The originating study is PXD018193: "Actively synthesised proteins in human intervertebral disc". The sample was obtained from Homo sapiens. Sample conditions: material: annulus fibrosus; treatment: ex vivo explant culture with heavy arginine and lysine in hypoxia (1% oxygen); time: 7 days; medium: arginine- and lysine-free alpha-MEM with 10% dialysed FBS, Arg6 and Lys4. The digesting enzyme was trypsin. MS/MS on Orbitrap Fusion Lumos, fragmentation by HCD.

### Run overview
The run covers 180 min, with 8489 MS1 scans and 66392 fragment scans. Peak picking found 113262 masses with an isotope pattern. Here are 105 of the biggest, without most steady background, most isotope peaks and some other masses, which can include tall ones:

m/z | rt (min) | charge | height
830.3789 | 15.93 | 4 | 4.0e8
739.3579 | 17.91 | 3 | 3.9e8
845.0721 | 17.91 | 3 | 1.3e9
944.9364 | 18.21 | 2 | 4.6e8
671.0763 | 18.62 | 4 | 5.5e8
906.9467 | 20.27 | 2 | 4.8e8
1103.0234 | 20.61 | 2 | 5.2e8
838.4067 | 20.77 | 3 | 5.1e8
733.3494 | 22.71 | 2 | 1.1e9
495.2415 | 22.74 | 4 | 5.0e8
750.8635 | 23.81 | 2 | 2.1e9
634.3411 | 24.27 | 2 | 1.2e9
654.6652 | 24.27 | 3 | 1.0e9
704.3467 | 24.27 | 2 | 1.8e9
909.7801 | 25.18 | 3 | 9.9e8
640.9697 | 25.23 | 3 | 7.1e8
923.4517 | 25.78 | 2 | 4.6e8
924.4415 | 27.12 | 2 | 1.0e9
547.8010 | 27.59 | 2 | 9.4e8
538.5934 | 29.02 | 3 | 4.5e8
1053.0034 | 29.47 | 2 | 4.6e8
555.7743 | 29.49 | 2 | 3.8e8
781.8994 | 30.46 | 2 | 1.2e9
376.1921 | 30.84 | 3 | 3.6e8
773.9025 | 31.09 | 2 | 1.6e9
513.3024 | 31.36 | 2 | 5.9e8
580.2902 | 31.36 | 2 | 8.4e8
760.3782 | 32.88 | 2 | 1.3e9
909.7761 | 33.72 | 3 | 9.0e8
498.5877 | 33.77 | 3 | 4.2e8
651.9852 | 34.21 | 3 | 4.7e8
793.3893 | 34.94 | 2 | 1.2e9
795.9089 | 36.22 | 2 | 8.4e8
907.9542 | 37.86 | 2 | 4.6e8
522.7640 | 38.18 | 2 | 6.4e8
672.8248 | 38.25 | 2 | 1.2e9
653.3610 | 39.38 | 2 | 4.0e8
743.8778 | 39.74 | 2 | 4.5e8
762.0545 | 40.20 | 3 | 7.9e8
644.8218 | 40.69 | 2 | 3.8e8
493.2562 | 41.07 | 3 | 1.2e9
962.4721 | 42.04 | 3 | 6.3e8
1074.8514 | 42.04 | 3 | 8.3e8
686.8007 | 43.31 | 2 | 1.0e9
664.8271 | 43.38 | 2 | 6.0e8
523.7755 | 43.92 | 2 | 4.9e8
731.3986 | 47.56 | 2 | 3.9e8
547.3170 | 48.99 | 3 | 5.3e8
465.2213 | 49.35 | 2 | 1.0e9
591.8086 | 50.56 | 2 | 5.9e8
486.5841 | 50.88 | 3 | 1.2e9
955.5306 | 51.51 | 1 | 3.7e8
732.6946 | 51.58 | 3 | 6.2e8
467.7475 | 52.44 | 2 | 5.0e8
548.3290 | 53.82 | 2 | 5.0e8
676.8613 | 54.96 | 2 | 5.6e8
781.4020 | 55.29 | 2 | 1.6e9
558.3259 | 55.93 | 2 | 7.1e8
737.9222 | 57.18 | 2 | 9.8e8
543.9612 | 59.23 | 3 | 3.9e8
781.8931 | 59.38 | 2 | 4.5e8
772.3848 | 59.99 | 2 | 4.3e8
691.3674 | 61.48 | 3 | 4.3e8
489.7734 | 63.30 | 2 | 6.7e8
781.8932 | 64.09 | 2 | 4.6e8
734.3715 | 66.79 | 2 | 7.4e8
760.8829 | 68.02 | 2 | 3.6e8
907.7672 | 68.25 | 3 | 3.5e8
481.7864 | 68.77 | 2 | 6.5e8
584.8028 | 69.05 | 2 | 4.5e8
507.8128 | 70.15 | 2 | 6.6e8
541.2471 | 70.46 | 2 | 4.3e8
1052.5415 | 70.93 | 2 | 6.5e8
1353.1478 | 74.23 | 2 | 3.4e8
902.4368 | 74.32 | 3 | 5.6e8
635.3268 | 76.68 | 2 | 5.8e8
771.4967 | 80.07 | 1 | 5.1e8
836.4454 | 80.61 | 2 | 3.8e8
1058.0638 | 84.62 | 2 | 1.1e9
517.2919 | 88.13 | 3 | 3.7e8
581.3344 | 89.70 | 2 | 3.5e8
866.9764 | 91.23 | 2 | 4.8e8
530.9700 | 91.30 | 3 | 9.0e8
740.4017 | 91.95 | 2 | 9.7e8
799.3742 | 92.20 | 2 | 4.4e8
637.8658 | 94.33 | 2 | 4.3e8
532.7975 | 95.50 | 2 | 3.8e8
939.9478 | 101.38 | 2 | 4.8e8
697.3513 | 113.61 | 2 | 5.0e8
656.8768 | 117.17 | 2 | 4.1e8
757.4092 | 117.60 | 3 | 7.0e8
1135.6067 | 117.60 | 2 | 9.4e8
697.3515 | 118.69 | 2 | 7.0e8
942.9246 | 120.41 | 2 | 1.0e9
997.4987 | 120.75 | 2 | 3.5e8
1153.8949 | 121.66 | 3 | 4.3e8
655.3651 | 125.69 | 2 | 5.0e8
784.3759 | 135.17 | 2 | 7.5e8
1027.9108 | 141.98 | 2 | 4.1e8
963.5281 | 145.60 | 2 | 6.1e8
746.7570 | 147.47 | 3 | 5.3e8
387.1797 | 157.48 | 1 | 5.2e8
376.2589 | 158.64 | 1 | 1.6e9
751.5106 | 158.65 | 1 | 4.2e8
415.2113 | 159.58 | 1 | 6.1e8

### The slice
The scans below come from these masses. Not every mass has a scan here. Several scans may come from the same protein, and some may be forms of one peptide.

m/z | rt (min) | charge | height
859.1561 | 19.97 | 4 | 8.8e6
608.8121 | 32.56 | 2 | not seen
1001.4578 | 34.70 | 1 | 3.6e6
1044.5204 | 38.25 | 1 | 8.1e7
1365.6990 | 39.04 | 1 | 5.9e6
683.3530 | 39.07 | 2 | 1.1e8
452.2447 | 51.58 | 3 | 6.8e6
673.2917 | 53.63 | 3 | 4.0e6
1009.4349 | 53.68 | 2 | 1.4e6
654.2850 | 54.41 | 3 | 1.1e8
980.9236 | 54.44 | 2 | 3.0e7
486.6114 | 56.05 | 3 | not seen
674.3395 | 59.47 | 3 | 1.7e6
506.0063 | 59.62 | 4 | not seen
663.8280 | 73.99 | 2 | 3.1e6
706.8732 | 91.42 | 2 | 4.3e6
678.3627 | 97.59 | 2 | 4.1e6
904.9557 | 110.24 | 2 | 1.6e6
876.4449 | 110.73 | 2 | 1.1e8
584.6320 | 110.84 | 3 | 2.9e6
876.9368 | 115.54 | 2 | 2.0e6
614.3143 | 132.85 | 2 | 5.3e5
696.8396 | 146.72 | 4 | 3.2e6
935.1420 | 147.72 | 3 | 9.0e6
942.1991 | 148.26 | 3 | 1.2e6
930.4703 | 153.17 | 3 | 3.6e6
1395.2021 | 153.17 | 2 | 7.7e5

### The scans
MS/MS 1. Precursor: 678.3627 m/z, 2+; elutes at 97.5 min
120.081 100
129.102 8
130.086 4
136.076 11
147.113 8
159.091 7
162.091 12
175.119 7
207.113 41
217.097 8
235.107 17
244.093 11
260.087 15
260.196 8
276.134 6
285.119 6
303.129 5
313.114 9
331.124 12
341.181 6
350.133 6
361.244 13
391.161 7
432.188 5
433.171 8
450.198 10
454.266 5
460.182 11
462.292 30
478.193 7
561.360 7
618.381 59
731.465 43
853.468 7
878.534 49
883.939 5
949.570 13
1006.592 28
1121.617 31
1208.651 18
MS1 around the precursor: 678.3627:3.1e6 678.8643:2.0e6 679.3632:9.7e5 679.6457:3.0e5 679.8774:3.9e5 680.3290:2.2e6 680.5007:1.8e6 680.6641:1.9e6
Top candidate: FSDGAFLGVTTLK
How sure: 99%
Source protein: Chondroadherin (CHAD, O15335)
Peak annotations:
120.081 100 immonium F
129.102 8 y1-H2O
130.086 4 y1-NH3
136.076 11 ?
147.113 8 y1
159.091 7 ?
162.091 12 ?
175.119 7 ?
207.113 41 a2
217.097 8 b2-H2O
235.107 17 b2
244.093 11 int. DGA
260.087 15 int. SDG
260.196 8 y2
276.134 6 int. GAF
285.119 6 ?
303.129 5 ?
313.114 9 ?
331.124 12 int. SDGA
341.181 6 ?
350.133 6 b3
361.244 13 y3
391.161 7 int. DGAF
432.188 5 ?
433.171 8 ?
450.198 10 a5
454.266 5 ?
460.182 11 b5-H2O
462.292 30 y4
478.193 7 b5
561.360 7 y5
618.381 59 y6
731.465 43 y7
853.468 7 ?
878.534 49 y8
883.939 5 ?
949.570 13 y9
1006.592 28 y10
1121.617 31 y11
1208.651 18 y12

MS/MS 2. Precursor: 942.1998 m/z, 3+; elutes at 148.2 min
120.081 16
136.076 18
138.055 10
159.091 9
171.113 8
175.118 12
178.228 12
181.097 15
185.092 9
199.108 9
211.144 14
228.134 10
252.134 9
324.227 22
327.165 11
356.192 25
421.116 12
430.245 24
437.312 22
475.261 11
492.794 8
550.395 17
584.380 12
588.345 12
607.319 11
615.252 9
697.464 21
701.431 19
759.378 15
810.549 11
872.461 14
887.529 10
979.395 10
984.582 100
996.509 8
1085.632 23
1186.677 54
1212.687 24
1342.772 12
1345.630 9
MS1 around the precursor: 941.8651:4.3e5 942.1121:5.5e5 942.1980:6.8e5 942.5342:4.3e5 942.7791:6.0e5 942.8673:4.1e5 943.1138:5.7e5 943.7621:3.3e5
Top candidate: IPLIIFLTDGEPTAGVTTPSVILSNVR isolated at M+1
How sure: 99%
Source protein: Inter-alpha-trypsin inhibitor heavy chain H6 (ITIH6, Q6UXX5)
Peak annotations:
120.081 16 immonium F
136.076 18 ?
138.055 10 ?
159.091 9 ?
171.113 8 int. PT-CO
175.118 12 y1
178.228 12 ?
181.097 15 int. PT-H2O
185.092 9 int. PS
199.108 9 int. PT
211.144 14 b2
228.134 10 int. AGV
252.134 9 ?
324.227 22 b3
327.165 11 int. PTAG
356.192 25 ?
421.116 12 ?
430.245 24 ?
437.312 22 b4
475.261 11 y4
492.794 8 y9^2
550.395 17 b5
584.380 12 int. PLIIF
588.345 12 y5
607.319 11 ?
615.252 9 ?
697.464 21 b6
701.431 19 y6
759.378 15 ?
810.549 11 b7
872.461 14 ?
887.529 10 y8
979.395 10 ?
984.582 100 y9
996.509 8 ?
1085.632 23 y10
1186.677 54 y11
1212.687 24 b11
1342.772 12 y13
1345.630 9 ?

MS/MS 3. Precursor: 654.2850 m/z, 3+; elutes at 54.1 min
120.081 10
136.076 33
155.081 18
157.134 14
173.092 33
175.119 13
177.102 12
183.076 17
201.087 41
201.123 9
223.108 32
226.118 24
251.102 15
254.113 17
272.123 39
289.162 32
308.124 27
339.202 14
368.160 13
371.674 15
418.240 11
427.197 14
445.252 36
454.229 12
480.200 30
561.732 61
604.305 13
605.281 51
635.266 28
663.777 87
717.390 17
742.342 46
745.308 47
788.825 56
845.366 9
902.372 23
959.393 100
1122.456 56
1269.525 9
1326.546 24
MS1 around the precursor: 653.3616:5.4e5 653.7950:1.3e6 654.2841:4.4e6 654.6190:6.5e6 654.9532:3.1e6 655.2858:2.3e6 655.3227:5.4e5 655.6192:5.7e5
Top candidate: EAALSYGFYGC[Carbamidomethyl]HC[Carbamidomethyl]GVGGR
How sure: 99%
Source protein: Phospholipase A2, membrane associated (PLA2G2A, P14555)
Peak annotations:
120.081 10 immonium F
136.076 33 immonium Y
155.081 18 ?
157.134 14 ?
173.092 33 a2
175.119 13 y1
177.102 12 ?
183.076 17 b2-H2O
201.087 41 b2
201.123 9 int. LS
223.108 32 int. SY-CO
226.118 24 ?
251.102 15 int. SY
254.113 17 b3-H2O
272.123 39 b3
289.162 32 y3
308.124 27 int. SYG
339.202 14 ?
368.160 13 int. YGF
371.674 15 y7^2
418.240 11 ?
427.197 14 ?
445.252 36 y5
454.229 12 b5-H2O
480.200 30 y9^2
561.732 61 y10^2
604.305 13 ?
605.281 51 y6
635.266 28 y11^2
663.777 87 y12^2
717.390 17 ?
742.342 46 y7
745.308 47 y13^2
788.825 56 y14^2
845.366 9 y15^2
902.372 23 y8
959.393 100 y9
1122.456 56 y10
1269.525 9 y11
1326.546 24 y12

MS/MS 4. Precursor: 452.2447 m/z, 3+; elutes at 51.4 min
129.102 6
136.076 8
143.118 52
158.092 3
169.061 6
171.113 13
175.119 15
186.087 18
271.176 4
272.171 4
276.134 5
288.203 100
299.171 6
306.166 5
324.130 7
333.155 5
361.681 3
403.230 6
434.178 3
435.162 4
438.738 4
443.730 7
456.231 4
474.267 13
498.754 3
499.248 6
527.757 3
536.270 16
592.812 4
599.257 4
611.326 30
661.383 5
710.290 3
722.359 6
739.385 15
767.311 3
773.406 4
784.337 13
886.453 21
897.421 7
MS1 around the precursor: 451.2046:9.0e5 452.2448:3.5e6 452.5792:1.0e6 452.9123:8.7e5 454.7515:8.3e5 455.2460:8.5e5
Top candidate: GLIGQFQHADIR
How sure: 99%
Source protein: Inter-alpha-trypsin inhibitor heavy chain H6 (ITIH6, Q6UXX5)
Peak annotations:
129.102 6 ?
136.076 8 ?
143.118 52 a2
158.092 3 y1-NH3
169.061 6 ?
171.113 13 b2
175.119 15 y1
186.087 18 int. GQ
271.176 4 y2-NH3
272.171 4 ?
276.134 5 int. QF
288.203 100 y2
299.171 6 int. IGQ
306.166 5 y5^2
324.130 7 int. HAD
333.155 5 int. GQF
361.681 3 y6-NH3^2
403.230 6 y3
434.178 3 ?
435.162 4 ?
438.738 4 ?
443.730 7 y7^2
456.231 4 ?
474.267 13 y4
498.754 3 y8-H2O^2
499.248 6 y8-NH3^2
527.757 3 y9-NH3^2
536.270 16 y9^2
592.812 4 y10^2
599.257 4 ?
611.326 30 y5
661.383 5 ?
710.290 3 ?
722.359 6 y6-NH3
739.385 15 y6
767.311 3 ?
773.406 4 ?
784.337 13 ?
886.453 21 y7
897.421 7 ?

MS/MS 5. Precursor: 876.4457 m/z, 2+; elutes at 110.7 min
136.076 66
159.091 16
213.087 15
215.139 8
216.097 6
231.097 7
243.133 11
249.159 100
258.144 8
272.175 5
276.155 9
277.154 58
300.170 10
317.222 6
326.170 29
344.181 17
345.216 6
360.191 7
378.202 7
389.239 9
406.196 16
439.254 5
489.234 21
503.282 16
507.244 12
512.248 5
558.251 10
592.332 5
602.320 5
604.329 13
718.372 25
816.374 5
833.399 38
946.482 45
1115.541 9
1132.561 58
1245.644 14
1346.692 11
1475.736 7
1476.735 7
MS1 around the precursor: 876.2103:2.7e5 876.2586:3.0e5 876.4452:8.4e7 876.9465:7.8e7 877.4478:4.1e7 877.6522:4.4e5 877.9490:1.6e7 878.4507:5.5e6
Top candidate: YLETLWLDNTNLEK
How sure: 99%
Source protein: Chondroadherin (CHAD, O15335)
Peak annotations:
136.076 66 immonium Y
159.091 16 immonium W
213.087 15 int. ET-H2O
215.139 8 int. TL
216.097 6 int. NT
231.097 7 int. ET
243.133 11 int. LE
249.159 100 a2
258.144 8 y2-H2O
272.175 5 int. LW-CO
276.155 9 y2
277.154 58 b2
300.170 10 int. LW
317.222 6 ?
326.170 29 int. LET-H2O
344.181 17 int. LET
345.216 6 ?
360.191 7 ?
378.202 7 a3
389.239 9 y3
406.196 16 b3
439.254 5 ?
489.234 21 b4-H2O
503.282 16 y4
507.244 12 b4
512.248 5 ?
558.251 10 ?
592.332 5 ?
602.320 5 b5-H2O
604.329 13 y5
718.372 25 y6
816.374 5 y7-NH3
833.399 38 y7
946.482 45 y8
1115.541 9 y9-NH3
1132.561 58 y9
1245.644 14 y10
1346.692 11 y11
1475.736 7 y12
1476.735 7 b12

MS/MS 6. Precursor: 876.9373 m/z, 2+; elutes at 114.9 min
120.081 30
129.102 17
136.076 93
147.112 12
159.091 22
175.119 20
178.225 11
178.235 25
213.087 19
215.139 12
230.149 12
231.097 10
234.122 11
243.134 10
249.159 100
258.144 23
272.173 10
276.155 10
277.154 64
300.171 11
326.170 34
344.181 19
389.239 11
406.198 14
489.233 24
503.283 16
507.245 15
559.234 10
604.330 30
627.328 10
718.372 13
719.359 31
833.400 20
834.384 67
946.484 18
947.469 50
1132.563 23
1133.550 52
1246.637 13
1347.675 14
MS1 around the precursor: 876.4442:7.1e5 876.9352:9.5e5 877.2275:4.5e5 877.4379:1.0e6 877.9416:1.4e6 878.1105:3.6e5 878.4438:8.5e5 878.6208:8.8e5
Against scan 5, the neutral mass is about 0.98 Da heavier. Shared peaks include scan 5's b2, b3, b4, y2, y3, y4 and y5. Shifted by that mass: scan 5's y6 to 719.359, y7 to 834.384, y8 to 947.469, y9 to 1133.550, y10 to 1246.637.
Top candidate: YLETLWLDN[Deamidated]TNLEK
How sure: 95%
Source protein: Chondroadherin (CHAD, O15335)
Peak annotations:
120.081 30 ?
129.102 17 y1-H2O
136.076 93 immonium Y
147.112 12 y1
159.091 22 immonium W
175.119 20 ?
178.225 11 ?
178.235 25 ?
213.087 19 int. ET-H2O
215.139 12 int. TL
230.149 12 ?
231.097 10 int. ET
234.122 11 ?
243.134 10 int. LE
249.159 100 a2
258.144 23 y2-H2O
272.173 10 ?
276.155 10 y2
277.154 64 b2
300.171 11 int. LW
326.170 34 int. LET-H2O
344.181 19 int. LET
389.239 11 y3
406.198 14 b3
489.233 24 b4-H2O
503.283 16 y4
507.245 15 b4
559.234 10 ?
604.330 30 y5
627.328 10 ?
718.372 13 ?
719.359 31 y6
833.400 20 ?
834.384 67 y7
946.484 18 ?
947.469 50 y8
1132.563 23 ?
1133.550 52 y9
1246.637 13 y10
1347.675 14 y11

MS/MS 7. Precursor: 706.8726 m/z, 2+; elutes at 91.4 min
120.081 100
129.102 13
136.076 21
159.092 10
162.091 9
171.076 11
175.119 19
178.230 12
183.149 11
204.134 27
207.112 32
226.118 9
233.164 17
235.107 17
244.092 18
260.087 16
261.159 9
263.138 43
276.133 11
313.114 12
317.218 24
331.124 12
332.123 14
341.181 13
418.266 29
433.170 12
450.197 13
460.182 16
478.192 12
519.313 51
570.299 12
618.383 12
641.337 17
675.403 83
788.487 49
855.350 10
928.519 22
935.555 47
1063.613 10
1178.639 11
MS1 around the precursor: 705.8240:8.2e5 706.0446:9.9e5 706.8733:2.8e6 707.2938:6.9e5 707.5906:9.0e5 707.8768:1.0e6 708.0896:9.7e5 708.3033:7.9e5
Top candidate: unassigned

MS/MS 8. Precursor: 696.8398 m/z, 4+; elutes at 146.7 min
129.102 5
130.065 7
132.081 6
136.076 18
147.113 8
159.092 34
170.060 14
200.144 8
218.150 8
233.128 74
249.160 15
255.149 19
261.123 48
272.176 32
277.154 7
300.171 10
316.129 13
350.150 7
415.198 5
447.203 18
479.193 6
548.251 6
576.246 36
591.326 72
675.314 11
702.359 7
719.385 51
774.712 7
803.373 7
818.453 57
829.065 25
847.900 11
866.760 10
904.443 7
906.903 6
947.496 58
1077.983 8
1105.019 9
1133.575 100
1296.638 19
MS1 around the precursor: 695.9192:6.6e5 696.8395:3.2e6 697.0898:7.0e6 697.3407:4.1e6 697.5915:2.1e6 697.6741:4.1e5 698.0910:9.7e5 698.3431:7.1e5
Top candidate: WLYLSENALSSLQPGALDDVENLAK with a calcium ion in place of two protons (+37.947 Da) (unlocalised)
How sure: 40%
Source protein: Chondroadherin (CHAD, O15335), if the peptide is right
Peak annotations:
129.102 5 y1-H2O
130.065 7 ?
132.081 6 ?
136.076 18 immonium Y
147.113 8 y1
159.092 34 immonium W
170.060 14 ?
200.144 8 ?
218.150 8 y2
233.128 74 ?
249.160 15 ?
255.149 19 ?
261.123 48 ?
272.176 32 a2
277.154 7 ?
300.171 10 b2
316.129 13 ?
350.150 7 ?
415.198 5 ?
447.203 18 ?
479.193 6 ?
548.251 6 ?
576.246 36 ?
591.326 72 ?
675.314 11 ?
702.359 7 ?
719.385 51 ?
774.712 7 ?
803.373 7 ?
818.453 57 ?
829.065 25 ?
847.900 11 y16^2
866.760 10 ?
904.443 7 y17^2
906.903 6 ?
947.496 58 ?
1077.983 8 ?
1105.019 9 y21^2
1133.575 100 ?
1296.638 19 ?

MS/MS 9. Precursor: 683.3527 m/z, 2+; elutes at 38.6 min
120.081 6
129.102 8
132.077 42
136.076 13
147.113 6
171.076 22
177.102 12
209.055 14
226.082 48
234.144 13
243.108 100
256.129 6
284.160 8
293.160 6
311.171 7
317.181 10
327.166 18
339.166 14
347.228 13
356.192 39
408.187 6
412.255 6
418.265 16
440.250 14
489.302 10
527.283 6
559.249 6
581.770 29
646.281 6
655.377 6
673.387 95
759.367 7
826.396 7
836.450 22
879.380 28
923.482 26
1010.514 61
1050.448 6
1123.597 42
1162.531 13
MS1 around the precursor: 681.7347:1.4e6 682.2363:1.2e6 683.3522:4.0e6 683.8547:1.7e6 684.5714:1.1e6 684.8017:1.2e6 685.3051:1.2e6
Top candidate: NQLSSYPSAALSK
How sure: 99%
Source protein: Chondroadherin (CHAD, O15335)
Peak annotations:
120.081 6 ?
129.102 8 y1-H2O
132.077 42 ?
136.076 13 immonium Y
147.113 6 y1
171.076 22 ?
177.102 12 ?
209.055 14 ?
226.082 48 b2-NH3
234.144 13 y2
243.108 100 b2
256.129 6 int. PSA
284.160 8 ?
293.160 6 ?
311.171 7 ?
317.181 10 ?
327.166 18 int. PSAA
339.166 14 b3-NH3
347.228 13 y3
356.192 39 b3
408.187 6 ?
412.255 6 ?
418.265 16 y4
440.250 14 int. PSAAL
489.302 10 y5
527.283 6 int. PSAALS
559.249 6 ?
581.770 29 ?
646.281 6 ?
655.377 6 y7-H2O
673.387 95 y7
759.367 7 ?
826.396 7 ?
836.450 22 y8
879.380 28 ?
923.482 26 y9
1010.514 61 y10
1050.448 6 ?
1123.597 42 y11
1162.531 13 ?

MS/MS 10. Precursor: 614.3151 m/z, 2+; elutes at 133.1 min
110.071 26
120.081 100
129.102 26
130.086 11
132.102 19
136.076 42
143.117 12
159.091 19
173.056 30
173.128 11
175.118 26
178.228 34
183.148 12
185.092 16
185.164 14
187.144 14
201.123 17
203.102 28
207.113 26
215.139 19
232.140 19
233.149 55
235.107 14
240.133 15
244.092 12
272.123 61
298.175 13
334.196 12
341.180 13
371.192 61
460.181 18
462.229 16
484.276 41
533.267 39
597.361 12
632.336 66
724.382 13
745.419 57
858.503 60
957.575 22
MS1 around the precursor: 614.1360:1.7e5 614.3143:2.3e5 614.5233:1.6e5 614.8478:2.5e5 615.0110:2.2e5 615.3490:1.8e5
Relative to scan 1, the neutral mass is about 128.10 Da lighter. Shared peaks include scan 1's b2. Moved by the same mass: scan 1's y2 to 132.102 (y1 here), y3 to 233.149 (y2 here), y4 to 334.196 (y3 here).
Top candidate: FSDGAFLGVTTL
How sure: 75%
Source protein: Chondroadherin (CHAD, O15335), if the peptide is right
Peak annotations:
110.071 26 ?
120.081 100 immonium F
129.102 26 ?
130.086 11 ?
132.102 19 y1
136.076 42 ?
143.117 12 ?
159.091 19 ?
173.056 30 ?
173.128 11 ?
175.118 26 ?
178.228 34 ?
183.148 12 ?
185.092 16 ?
185.164 14 ?
187.144 14 ?
201.123 17 ?
203.102 28 ?
207.113 26 a2
215.139 19 y2-H2O
232.140 19 ?
233.149 55 y2
235.107 14 b2
240.133 15 ?
244.092 12 int. DGA
272.123 61 ?
298.175 13 ?
334.196 12 y3
341.180 13 ?
371.192 61 ?
460.181 18 b5-H2O
462.229 16 ?
484.276 41 ?
533.267 39 ?
597.361 12 ?
632.336 66 ?
724.382 13 ?
745.419 57 ?
858.503 60 ?
957.575 22 ?

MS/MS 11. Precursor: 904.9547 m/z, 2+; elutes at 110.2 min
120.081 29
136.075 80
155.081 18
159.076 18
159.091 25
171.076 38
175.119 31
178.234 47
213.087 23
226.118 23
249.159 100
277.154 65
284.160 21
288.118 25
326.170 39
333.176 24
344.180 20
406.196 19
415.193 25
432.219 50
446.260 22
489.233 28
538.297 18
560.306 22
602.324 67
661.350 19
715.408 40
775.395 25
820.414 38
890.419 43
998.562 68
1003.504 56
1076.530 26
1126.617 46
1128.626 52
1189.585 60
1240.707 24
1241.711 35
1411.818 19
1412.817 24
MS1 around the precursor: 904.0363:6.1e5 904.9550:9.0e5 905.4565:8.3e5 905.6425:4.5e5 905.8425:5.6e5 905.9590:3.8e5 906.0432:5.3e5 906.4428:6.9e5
Compared with scan 5, this peptide measures about 57.02 Da heavier. Shared peaks include scan 5's b2 and b3. Shifted by that mass: scan 5's y2 to 333.176, y3 to 446.260, y4 to 560.306, y5 to 661.350, y6 to 775.395.
Top candidate: YLETLWLDNTNLE[Carbamidomethyl]K
How sure: 75%
Source protein: Chondroadherin (CHAD, O15335), if the peptide is right
Peak annotations:
120.081 29 ?
136.075 80 immonium Y
155.081 18 ?
159.076 18 ?
159.091 25 immonium W
171.076 38 ?
175.119 31 ?
178.234 47 ?
213.087 23 ?
226.118 23 ?
249.159 100 a2
277.154 65 b2
284.160 21 ?
288.118 25 ?
326.170 39 int. LET-H2O
333.176 24 y2
344.180 20 int. LET
406.196 19 b3
415.193 25 ?
432.219 50 ?
446.260 22 y3
489.233 28 b4-H2O
538.297 18 ?
560.306 22 y4
602.324 67 ?
661.350 19 y5
715.408 40 ?
775.395 25 y6
820.414 38 ?
890.419 43 y7
998.562 68 ?
1003.504 56 y8
1076.530 26 ?
1126.617 46 ?
1128.626 52 ?
1189.585 60 y9
1240.707 24 ?
1241.711 35 ?
1411.818 19 ?
1412.817 24 ?

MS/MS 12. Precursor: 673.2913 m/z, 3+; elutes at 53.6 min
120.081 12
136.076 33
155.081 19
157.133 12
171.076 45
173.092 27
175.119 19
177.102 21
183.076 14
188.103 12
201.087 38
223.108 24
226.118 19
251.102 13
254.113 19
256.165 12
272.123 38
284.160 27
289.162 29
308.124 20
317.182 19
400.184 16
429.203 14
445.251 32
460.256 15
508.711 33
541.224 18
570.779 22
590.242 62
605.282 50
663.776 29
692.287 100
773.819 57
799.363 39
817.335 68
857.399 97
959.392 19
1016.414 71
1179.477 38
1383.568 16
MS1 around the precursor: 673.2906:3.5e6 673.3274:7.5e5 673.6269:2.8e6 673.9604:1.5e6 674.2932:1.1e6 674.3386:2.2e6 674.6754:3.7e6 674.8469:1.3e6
Against scan 3, this peptide measures about 57.02 Da heavier. Recurring here: scan 3's b2, b3, y1, y3, y5 and y6. Shifted by that mass, divided by the ion's charge: that scan's y7 to 799.363, y7^2 to 400.184, y8 to 959.392, y9 to 1016.414, y9^2 to 508.711.
Top candidate: EAALSYGFYGC[Carbamidomethyl]H[Carbamidomethyl]C[Carbamidomethyl]GVGGR
How sure: 90%
Source protein: Phospholipase A2, membrane associated (PLA2G2A, P14555)
Peak annotations:
120.081 12 immonium F
136.076 33 immonium Y
155.081 19 ?
157.133 12 ?
171.076 45 ?
173.092 27 a2
175.119 19 y1
177.102 21 ?
183.076 14 b2-H2O
188.103 12 ?
201.087 38 b2
223.108 24 int. SY-CO
226.118 19 ?
251.102 13 int. SY
254.113 19 b3-H2O
256.165 12 int. AAL
272.123 38 b3
284.160 27 ?
289.162 29 y3
308.124 20 int. SYG
317.182 19 ?
400.184 16 y7^2
429.203 14 ?
445.251 32 y5
460.256 15 ?
508.711 33 y9^2
541.224 18 ?
570.779 22 ?
590.242 62 y10^2
605.282 50 y6
663.776 29 y11^2
692.287 100 y12^2
773.819 57 y13^2
799.363 39 y7
817.335 68 y14^2
857.399 97 ?
959.392 19 y8
1016.414 71 y9
1179.477 38 y10
1383.568 16 y12

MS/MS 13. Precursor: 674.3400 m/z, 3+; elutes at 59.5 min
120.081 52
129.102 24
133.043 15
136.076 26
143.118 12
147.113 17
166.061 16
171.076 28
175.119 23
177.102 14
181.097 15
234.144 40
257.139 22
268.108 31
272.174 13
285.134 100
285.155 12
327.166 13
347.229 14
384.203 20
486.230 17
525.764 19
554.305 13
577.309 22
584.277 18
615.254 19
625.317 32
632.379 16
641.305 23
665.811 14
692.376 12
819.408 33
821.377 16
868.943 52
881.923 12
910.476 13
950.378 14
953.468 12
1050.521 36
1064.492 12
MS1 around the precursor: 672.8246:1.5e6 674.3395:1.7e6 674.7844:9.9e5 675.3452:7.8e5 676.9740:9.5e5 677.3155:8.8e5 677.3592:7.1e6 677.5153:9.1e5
Against scan 9, the neutral mass is about 655.31 Da heavier. Shared peaks include scan 9's y1, y2 and y3.
Top candidate: FHVDRN[Deamidated]QLSSYPSAALSK
How sure: 50%
Close rivals: FHVDRNQ[Deamidated]LSSYPSAALSK - 20%
Localization is not certain.
Source protein: Chondroadherin (CHAD, O15335), if the peptide is right
Peak annotations for the leading candidate:
120.081 52 immonium F
129.102 24 y1-H2O
133.043 15 ?
136.076 26 immonium Y
143.118 12 ?
147.113 17 y1
166.061 16 ?
171.076 28 ?
175.119 23 ?
177.102 14 ?
181.097 15 ?
234.144 40 y2
257.139 22 a2
268.108 31 ?
272.174 13 ?
285.134 100 b2
285.155 12 ?
327.166 13 int. PSAA
347.229 14 y3
384.203 20 b3
486.230 17 int. VDRN[Deamidated]
525.764 19 ?
554.305 13 ?
577.309 22 ?
584.277 18 b10-H2O^2
615.254 19 ?
625.317 32 y17^3
632.379 16 ?
641.305 23 ?
665.811 14 b11-H2O^2
692.376 12 ?
819.408 33 y15^2
821.377 16 ?
868.943 52 y16^2
881.923 12 ?
910.476 13 ?
950.378 14 ?
953.468 12 ?
1050.521 36 ?
1064.492 12 ?

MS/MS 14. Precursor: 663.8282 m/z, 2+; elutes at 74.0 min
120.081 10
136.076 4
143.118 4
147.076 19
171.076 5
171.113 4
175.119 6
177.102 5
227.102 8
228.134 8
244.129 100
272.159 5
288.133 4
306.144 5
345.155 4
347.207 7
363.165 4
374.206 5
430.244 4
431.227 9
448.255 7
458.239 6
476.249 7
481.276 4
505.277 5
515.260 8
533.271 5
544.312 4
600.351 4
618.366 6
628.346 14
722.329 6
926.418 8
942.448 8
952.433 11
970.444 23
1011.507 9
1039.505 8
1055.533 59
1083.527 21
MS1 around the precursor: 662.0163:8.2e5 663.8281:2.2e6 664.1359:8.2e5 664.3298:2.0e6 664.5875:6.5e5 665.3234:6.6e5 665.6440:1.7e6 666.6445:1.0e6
Top candidate: RYIC[Carbamidomethyl]EFTIPQ
How sure: 85%
Source protein: C-type lectin domain family 3 member A (CLEC3A, O75596)
Peak annotations:
120.081 10 immonium F
136.076 4 immonium Y
143.118 4 ?
147.076 19 y1
171.076 5 ?
171.113 4 ?
175.119 6 ?
177.102 5 ?
227.102 8 y2-NH3
228.134 8 ?
244.129 100 y2
272.159 5 ?
288.133 4 ?
306.144 5 ?
345.155 4 ?
347.207 7 ?
363.165 4 ?
374.206 5 ?
430.244 4 ?
431.227 9 ?
448.255 7 ?
458.239 6 ?
476.249 7 ?
481.276 4 ?
505.277 5 ?
515.260 8 ?
533.271 5 ?
544.312 4 ?
600.351 4 ?
618.366 6 ?
628.346 14 ?
722.329 6 b5
926.418 8 ?
942.448 8 a7
952.433 11 b7-H2O
970.444 23 b7
1011.507 9 ?
1039.505 8 ?
1055.533 59 a8
1083.527 21 b8

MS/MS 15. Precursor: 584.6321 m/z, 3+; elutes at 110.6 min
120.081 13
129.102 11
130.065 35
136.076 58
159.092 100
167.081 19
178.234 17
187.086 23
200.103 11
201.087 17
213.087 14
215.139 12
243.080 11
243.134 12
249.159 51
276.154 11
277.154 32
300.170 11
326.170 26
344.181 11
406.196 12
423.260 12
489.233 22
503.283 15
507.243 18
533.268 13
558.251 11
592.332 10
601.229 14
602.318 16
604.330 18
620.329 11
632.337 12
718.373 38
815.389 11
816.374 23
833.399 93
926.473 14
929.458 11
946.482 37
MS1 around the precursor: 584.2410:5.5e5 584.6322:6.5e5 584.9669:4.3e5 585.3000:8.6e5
Same neutral mass as scan 5, in a different charge state and at about the same time. Recurring here: scan 5's b3, b4, y2, y4, y5, y6, y7 and y8.
Top candidate: YLETLWLDNTNLEK
How sure: 99%
Source protein: Chondroadherin (CHAD, O15335)
Peak annotations:
120.081 13 ?
129.102 11 y1-H2O
130.065 35 ?
136.076 58 immonium Y
159.092 100 immonium W
167.081 19 ?
178.234 17 ?
187.086 23 ?
200.103 11 ?
201.087 17 ?
213.087 14 ?
215.139 12 int. TL
243.080 11 ?
243.134 12 int. LE
249.159 51 a2
276.154 11 y2
277.154 32 b2
300.170 11 int. LW
326.170 26 int. LET-H2O
344.181 11 int. LET
406.196 12 b3
423.260 12 ?
489.233 22 b4-H2O
503.283 15 y4
507.243 18 b4
533.268 13 ?
558.251 11 ?
592.332 10 a5
601.229 14 ?
602.318 16 b5-H2O
604.330 18 y5
620.329 11 b5
632.337 12 ?
718.373 38 y6
815.389 11 y7-H2O
816.374 23 y7-NH3
833.399 93 y7
926.473 14 ?
929.458 11 y8-NH3
946.482 37 y8

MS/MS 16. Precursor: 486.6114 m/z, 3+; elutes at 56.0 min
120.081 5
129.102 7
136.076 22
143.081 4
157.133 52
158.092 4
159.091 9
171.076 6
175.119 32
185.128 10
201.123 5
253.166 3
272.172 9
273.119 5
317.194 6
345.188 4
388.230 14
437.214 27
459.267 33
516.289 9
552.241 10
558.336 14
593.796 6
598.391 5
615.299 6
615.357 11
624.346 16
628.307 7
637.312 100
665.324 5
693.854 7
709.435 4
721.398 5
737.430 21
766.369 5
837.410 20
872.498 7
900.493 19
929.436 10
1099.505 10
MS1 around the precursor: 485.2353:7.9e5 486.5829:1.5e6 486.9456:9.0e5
Top candidate: RPQLELYVAAAAR
How sure: 99%
Source protein: Inter-alpha-trypsin inhibitor heavy chain H6 (ITIH6, Q6UXX5)
Peak annotations:
120.081 5 ?
129.102 7 ?
136.076 22 immonium Y
143.081 4 ?
157.133 52 ?
158.092 4 y1-NH3
159.091 9 ?
171.076 6 ?
175.119 32 y1
185.128 10 ?
201.123 5 ?
253.166 3 ?
272.172 9 ?
273.119 5 ?
317.194 6 y3
345.188 4 ?
388.230 14 y4
437.214 27 ?
459.267 33 y5
516.289 9 ?
552.241 10 ?
558.336 14 y6
593.796 6 ?
598.391 5 ?
615.299 6 ?
615.357 11 ?
624.346 16 b5
628.307 7 ?
637.312 100 ?
665.324 5 ?
693.854 7 ?
709.435 4 a6
721.398 5 y7
737.430 21 b6
766.369 5 ?
837.410 20 ?
872.498 7 a7
900.493 19 b7
929.436 10 ?
1099.505 10 ?
Likely interfering peptide: AISTRYTLDFDR/3 at m/z 486.58, with b2 185.128, y3 437.214, y4 552.241, y5 665.324, y6 766.369, y7 929.436

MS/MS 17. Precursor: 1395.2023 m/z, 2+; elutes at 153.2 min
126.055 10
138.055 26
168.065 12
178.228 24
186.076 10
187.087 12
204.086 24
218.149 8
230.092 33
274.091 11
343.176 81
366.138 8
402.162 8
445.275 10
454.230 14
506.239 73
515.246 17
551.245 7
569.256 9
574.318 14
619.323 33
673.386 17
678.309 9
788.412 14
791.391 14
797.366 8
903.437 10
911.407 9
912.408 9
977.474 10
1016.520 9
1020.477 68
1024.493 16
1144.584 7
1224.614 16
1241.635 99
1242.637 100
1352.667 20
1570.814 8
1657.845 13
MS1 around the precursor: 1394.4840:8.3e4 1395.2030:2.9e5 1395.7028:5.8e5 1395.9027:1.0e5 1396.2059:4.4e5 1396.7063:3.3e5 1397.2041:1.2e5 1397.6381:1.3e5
Top candidate: [Carbamyl]-WLYLSENALSSLQPGALDDVENLAK
How sure: 90%
Source protein: Chondroadherin (CHAD, O15335)
Peak annotations:
126.055 10 ?
138.055 26 ?
168.065 12 ?
178.228 24 ?
186.076 10 ?
187.087 12 ?
204.086 24 ?
218.149 8 y2
230.092 33 b1
274.091 11 ?
343.176 81 b2
366.138 8 ?
402.162 8 int. SENA
445.275 10 y4
454.230 14 int. PGALD
506.239 73 b3
515.246 17 ?
551.245 7 ?
569.256 9 int. PGALDD
574.318 14 y5
619.323 33 b4
673.386 17 y6
678.309 9 ?
788.412 14 y7
791.391 14 ?
797.366 8 ?
903.437 10 y8
911.407 9 ?
912.408 9 ?
977.474 10 ?
1016.520 9 y9
1020.477 68 b8
1024.493 16 ?
1144.584 7 y11
1224.614 16 y12-NH3
1241.635 99 y12
1242.637 100 y12 M+1
1352.667 20 y13-NH3
1570.814 8 ?
1657.845 13 ?

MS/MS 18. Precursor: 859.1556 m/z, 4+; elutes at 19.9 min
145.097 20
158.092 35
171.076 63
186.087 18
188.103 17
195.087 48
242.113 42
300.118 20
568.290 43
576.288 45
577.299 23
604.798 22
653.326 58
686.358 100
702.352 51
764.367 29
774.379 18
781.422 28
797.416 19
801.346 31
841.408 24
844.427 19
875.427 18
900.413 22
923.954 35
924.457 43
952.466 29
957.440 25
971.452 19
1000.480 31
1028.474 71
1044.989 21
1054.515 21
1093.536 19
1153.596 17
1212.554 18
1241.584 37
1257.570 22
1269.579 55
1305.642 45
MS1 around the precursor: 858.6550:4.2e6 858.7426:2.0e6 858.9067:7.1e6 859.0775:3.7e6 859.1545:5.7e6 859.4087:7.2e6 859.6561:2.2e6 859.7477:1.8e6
Top candidate: no confident match

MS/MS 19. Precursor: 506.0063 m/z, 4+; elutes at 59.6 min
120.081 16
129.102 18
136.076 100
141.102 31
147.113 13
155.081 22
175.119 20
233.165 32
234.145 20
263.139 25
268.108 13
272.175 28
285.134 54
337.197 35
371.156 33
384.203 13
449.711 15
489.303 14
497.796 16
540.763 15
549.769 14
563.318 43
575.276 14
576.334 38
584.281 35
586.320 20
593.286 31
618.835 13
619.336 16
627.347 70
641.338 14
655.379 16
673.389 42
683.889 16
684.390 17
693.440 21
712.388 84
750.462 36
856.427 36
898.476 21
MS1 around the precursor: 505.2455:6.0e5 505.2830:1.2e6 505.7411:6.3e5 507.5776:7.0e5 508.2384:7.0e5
Compared with scan 9, this peptide measures about 655.31 Da heavier. Shared peaks include scan 9's y1, y2, y5 and y7.
Top candidate: FHVDRN[Deamidated]QLSSYPSAALSK
How sure: 70%
Close rivals: FHVDRNQ[Deamidated]LSSYPSAALSK - 30%
Localization is not certain.
Source protein: Chondroadherin (CHAD, O15335)
Peak annotations for the leading candidate:
120.081 16 immonium F
129.102 18 y1-H2O
136.076 100 immonium Y
141.102 31 ?
147.113 13 y1
155.081 22 ?
175.119 20 ?
233.165 32 ?
234.145 20 y2
263.139 25 ?
268.108 13 ?
272.175 28 ?
285.134 54 b2
337.197 35 y7^2
371.156 33 ?
384.203 13 b3
449.711 15 b7^2
489.303 14 y5
497.796 16 ?
540.763 15 b9-H2O^2
549.769 14 b9^2
563.318 43 ?
575.276 14 ?
576.334 38 y6
584.281 35 b10-H2O^2
586.320 20 ?
593.286 31 b10^2
618.835 13 ?
619.336 16 ?
627.347 70 ?
641.338 14 ?
655.379 16 y7-H2O
673.389 42 y7
683.889 16 ?
684.390 17 ?
693.440 21 ?
712.388 84 ?
750.462 36 ?
856.427 36 ?
898.476 21 ?

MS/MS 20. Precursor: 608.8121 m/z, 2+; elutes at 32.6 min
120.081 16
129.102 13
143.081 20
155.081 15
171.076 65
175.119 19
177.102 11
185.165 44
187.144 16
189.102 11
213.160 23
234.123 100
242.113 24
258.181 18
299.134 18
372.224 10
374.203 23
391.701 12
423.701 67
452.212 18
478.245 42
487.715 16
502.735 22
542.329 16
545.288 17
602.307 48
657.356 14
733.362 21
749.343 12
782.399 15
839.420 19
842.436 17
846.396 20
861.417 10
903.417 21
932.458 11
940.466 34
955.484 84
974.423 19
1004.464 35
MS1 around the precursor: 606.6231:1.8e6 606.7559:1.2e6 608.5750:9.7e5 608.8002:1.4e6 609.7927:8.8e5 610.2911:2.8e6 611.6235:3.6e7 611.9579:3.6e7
Top candidate: LVTGPM[Oxidation]GPC[Carbamidomethyl]LR
How sure: 99%
Source protein: Inter-alpha-trypsin inhibitor heavy chain H6 (ITIH6, Q6UXX5)
Peak annotations:
120.081 16 ?
129.102 13 ?
143.081 20 ?
155.081 15 ?
171.076 65 ?
175.119 19 y1
177.102 11 ?
185.165 44 a2
187.144 16 ?
189.102 11 ?
213.160 23 b2
234.123 100 ?
242.113 24 ?
258.181 18 ?
299.134 18 ?
372.224 10 ?
374.203 23 ?
391.701 12 y7-CH4SO^2
423.701 67 y7^2
452.212 18 y8^2
478.245 42 ?
487.715 16 ?
502.735 22 y9^2
542.329 16 ?
545.288 17 y4
602.307 48 y5
657.356 14 ?
733.362 21 ?
749.343 12 y6
782.399 15 y7-CH4SO
839.420 19 y8-CH4SO
842.436 17 ?
846.396 20 y7
861.417 10 ?
903.417 21 y8
932.458 11 ?
940.466 34 y9-CH4SO
955.484 84 ?
974.423 19 ?
1004.464 35 y9

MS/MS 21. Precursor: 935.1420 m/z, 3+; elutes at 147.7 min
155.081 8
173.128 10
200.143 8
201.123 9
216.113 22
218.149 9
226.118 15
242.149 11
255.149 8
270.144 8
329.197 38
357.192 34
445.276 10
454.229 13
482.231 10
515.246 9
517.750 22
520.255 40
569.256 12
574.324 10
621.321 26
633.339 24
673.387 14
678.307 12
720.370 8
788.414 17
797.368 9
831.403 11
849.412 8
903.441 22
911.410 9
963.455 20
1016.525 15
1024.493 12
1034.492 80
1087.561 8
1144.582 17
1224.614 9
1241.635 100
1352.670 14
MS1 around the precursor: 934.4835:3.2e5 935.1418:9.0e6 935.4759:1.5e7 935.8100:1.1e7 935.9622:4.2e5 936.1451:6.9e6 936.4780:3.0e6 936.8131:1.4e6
Relative to scan 17, this peptide measures about 14.01 Da heavier. The peaks in common include scan 17's y4, y5, y6, y7, y8, y9, y11 and y12. Shifted by that mass: scan 17's b2 to 357.192, b3 to 520.255, b4 to 633.339, b8 to 1034.492.
Top candidate: [Carbamidomethyl]-WLYLSENALSSLQPGALDDVENLAK
How sure: 75%
Source protein: Chondroadherin (CHAD, O15335), if the peptide is right
Peak annotations:
155.081 8 int. PG
173.128 10 ?
200.143 8 ?
201.123 9 y2-NH3
216.113 22 a1
218.149 9 y2
226.118 15 int. QP
242.149 11 int. LQ
255.149 8 ?
270.144 8 ?
329.197 38 a2
357.192 34 b2
445.276 10 y4
454.229 13 int. PGALD
482.231 10 ?
515.246 9 ?
517.750 22 ?
520.255 40 b3
569.256 12 int. PGALDD
574.324 10 y5
621.321 26 y12^2
633.339 24 b4
673.387 14 y6
678.307 12 ?
720.370 8 b5
788.414 17 y7
797.368 9 ?
831.403 11 b6-H2O
849.412 8 b6
903.441 22 y8
911.410 9 ?
963.455 20 b7
1016.525 15 y9
1024.493 12 ?
1034.492 80 b8
1087.561 8 y10
1144.582 17 y11
1224.614 9 y12-NH3
1241.635 100 y12
1352.670 14 y13-NH3

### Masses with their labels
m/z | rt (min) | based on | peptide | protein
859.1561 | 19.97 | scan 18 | no label | -
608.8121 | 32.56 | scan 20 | LVTGPM[Oxidation]GPC[Carbamidomethyl]LR | ITIH6
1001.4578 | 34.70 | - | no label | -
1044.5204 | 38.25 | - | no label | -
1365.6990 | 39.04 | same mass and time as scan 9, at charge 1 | NQLSSYPSAALSK | CHAD
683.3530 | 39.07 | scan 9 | NQLSSYPSAALSK | CHAD
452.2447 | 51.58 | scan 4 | GLIGQFQHADIR | ITIH6
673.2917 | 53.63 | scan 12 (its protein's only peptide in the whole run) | EAALSYGFYGC[Carbamidomethyl]H[Carbamidomethyl]C[Carbamidomethyl]GVGGR | PLA2G2A (rests on one peptide)
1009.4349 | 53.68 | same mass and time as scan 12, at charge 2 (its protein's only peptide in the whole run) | EAALSYGFYGC[Carbamidomethyl]H[Carbamidomethyl]C[Carbamidomethyl]GVGGR | PLA2G2A (rests on one peptide)
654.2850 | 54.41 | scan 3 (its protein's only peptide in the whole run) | EAALSYGFYGC[Carbamidomethyl]HC[Carbamidomethyl]GVGGR | PLA2G2A (rests on one peptide)
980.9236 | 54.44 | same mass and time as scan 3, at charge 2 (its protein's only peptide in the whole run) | EAALSYGFYGC[Carbamidomethyl]HC[Carbamidomethyl]GVGGR | PLA2G2A (rests on one peptide)
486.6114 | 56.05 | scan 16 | RPQLELYVAAAAR | ITIH6
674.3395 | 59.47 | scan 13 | FHVDRN[Deamidated]QLSSYPSAALSK (uncertain) | CHAD, if the peptide is right
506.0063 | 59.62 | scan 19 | FHVDRN[Deamidated]QLSSYPSAALSK (site uncertain) | CHAD
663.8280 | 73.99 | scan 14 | RYIC[Carbamidomethyl]EFTIPQ | CLEC3A
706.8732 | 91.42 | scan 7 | no label | -
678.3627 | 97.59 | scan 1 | FSDGAFLGVTTLK | CHAD
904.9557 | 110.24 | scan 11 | YLETLWLDNTNLE[Carbamidomethyl]K (uncertain) | CHAD, if the peptide is right
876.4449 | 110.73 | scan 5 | YLETLWLDNTNLEK | CHAD
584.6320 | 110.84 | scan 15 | YLETLWLDNTNLEK | CHAD
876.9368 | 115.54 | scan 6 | YLETLWLDN[Deamidated]TNLEK | CHAD
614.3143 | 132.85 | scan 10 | FSDGAFLGVTTL (uncertain) | CHAD, if the peptide is right
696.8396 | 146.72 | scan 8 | WLYLSENALSSLQPGALDDVENLAK, carrying a calcium ion in place of two protons (+37.947 Da) at an undetermined site (only a guess) | CHAD, if the peptide is right
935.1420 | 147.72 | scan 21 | [Carbamidomethyl]-WLYLSENALSSLQPGALDDVENLAK (uncertain) | CHAD, if the peptide is right
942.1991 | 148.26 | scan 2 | IPLIIFLTDGEPTAGVTTPSVILSNVR isolated at M+1 | ITIH6
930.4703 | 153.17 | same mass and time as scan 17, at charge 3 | [Carbamyl]-WLYLSENALSSLQPGALDDVENLAK | CHAD
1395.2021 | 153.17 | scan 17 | [Carbamyl]-WLYLSENALSSLQPGALDDVENLAK | CHAD

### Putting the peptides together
- Scans 1, 5, 6, 9, 15, 17 and 19: 5 peptides of Chondroadherin (CHAD, O15335). These scans cover residues 175-217 and 245-271 of its 359 residues. Scans 8, 10, 11, 13 and 21 may belong here too.
- Scans 2, 4, 16 and 20: 4 peptides of Inter-alpha-trypsin inhibitor heavy chain H6 (ITIH6, Q6UXX5). These scans cover residues 389-415, 1184-1196 and 1241-1263 of its 1313 residues.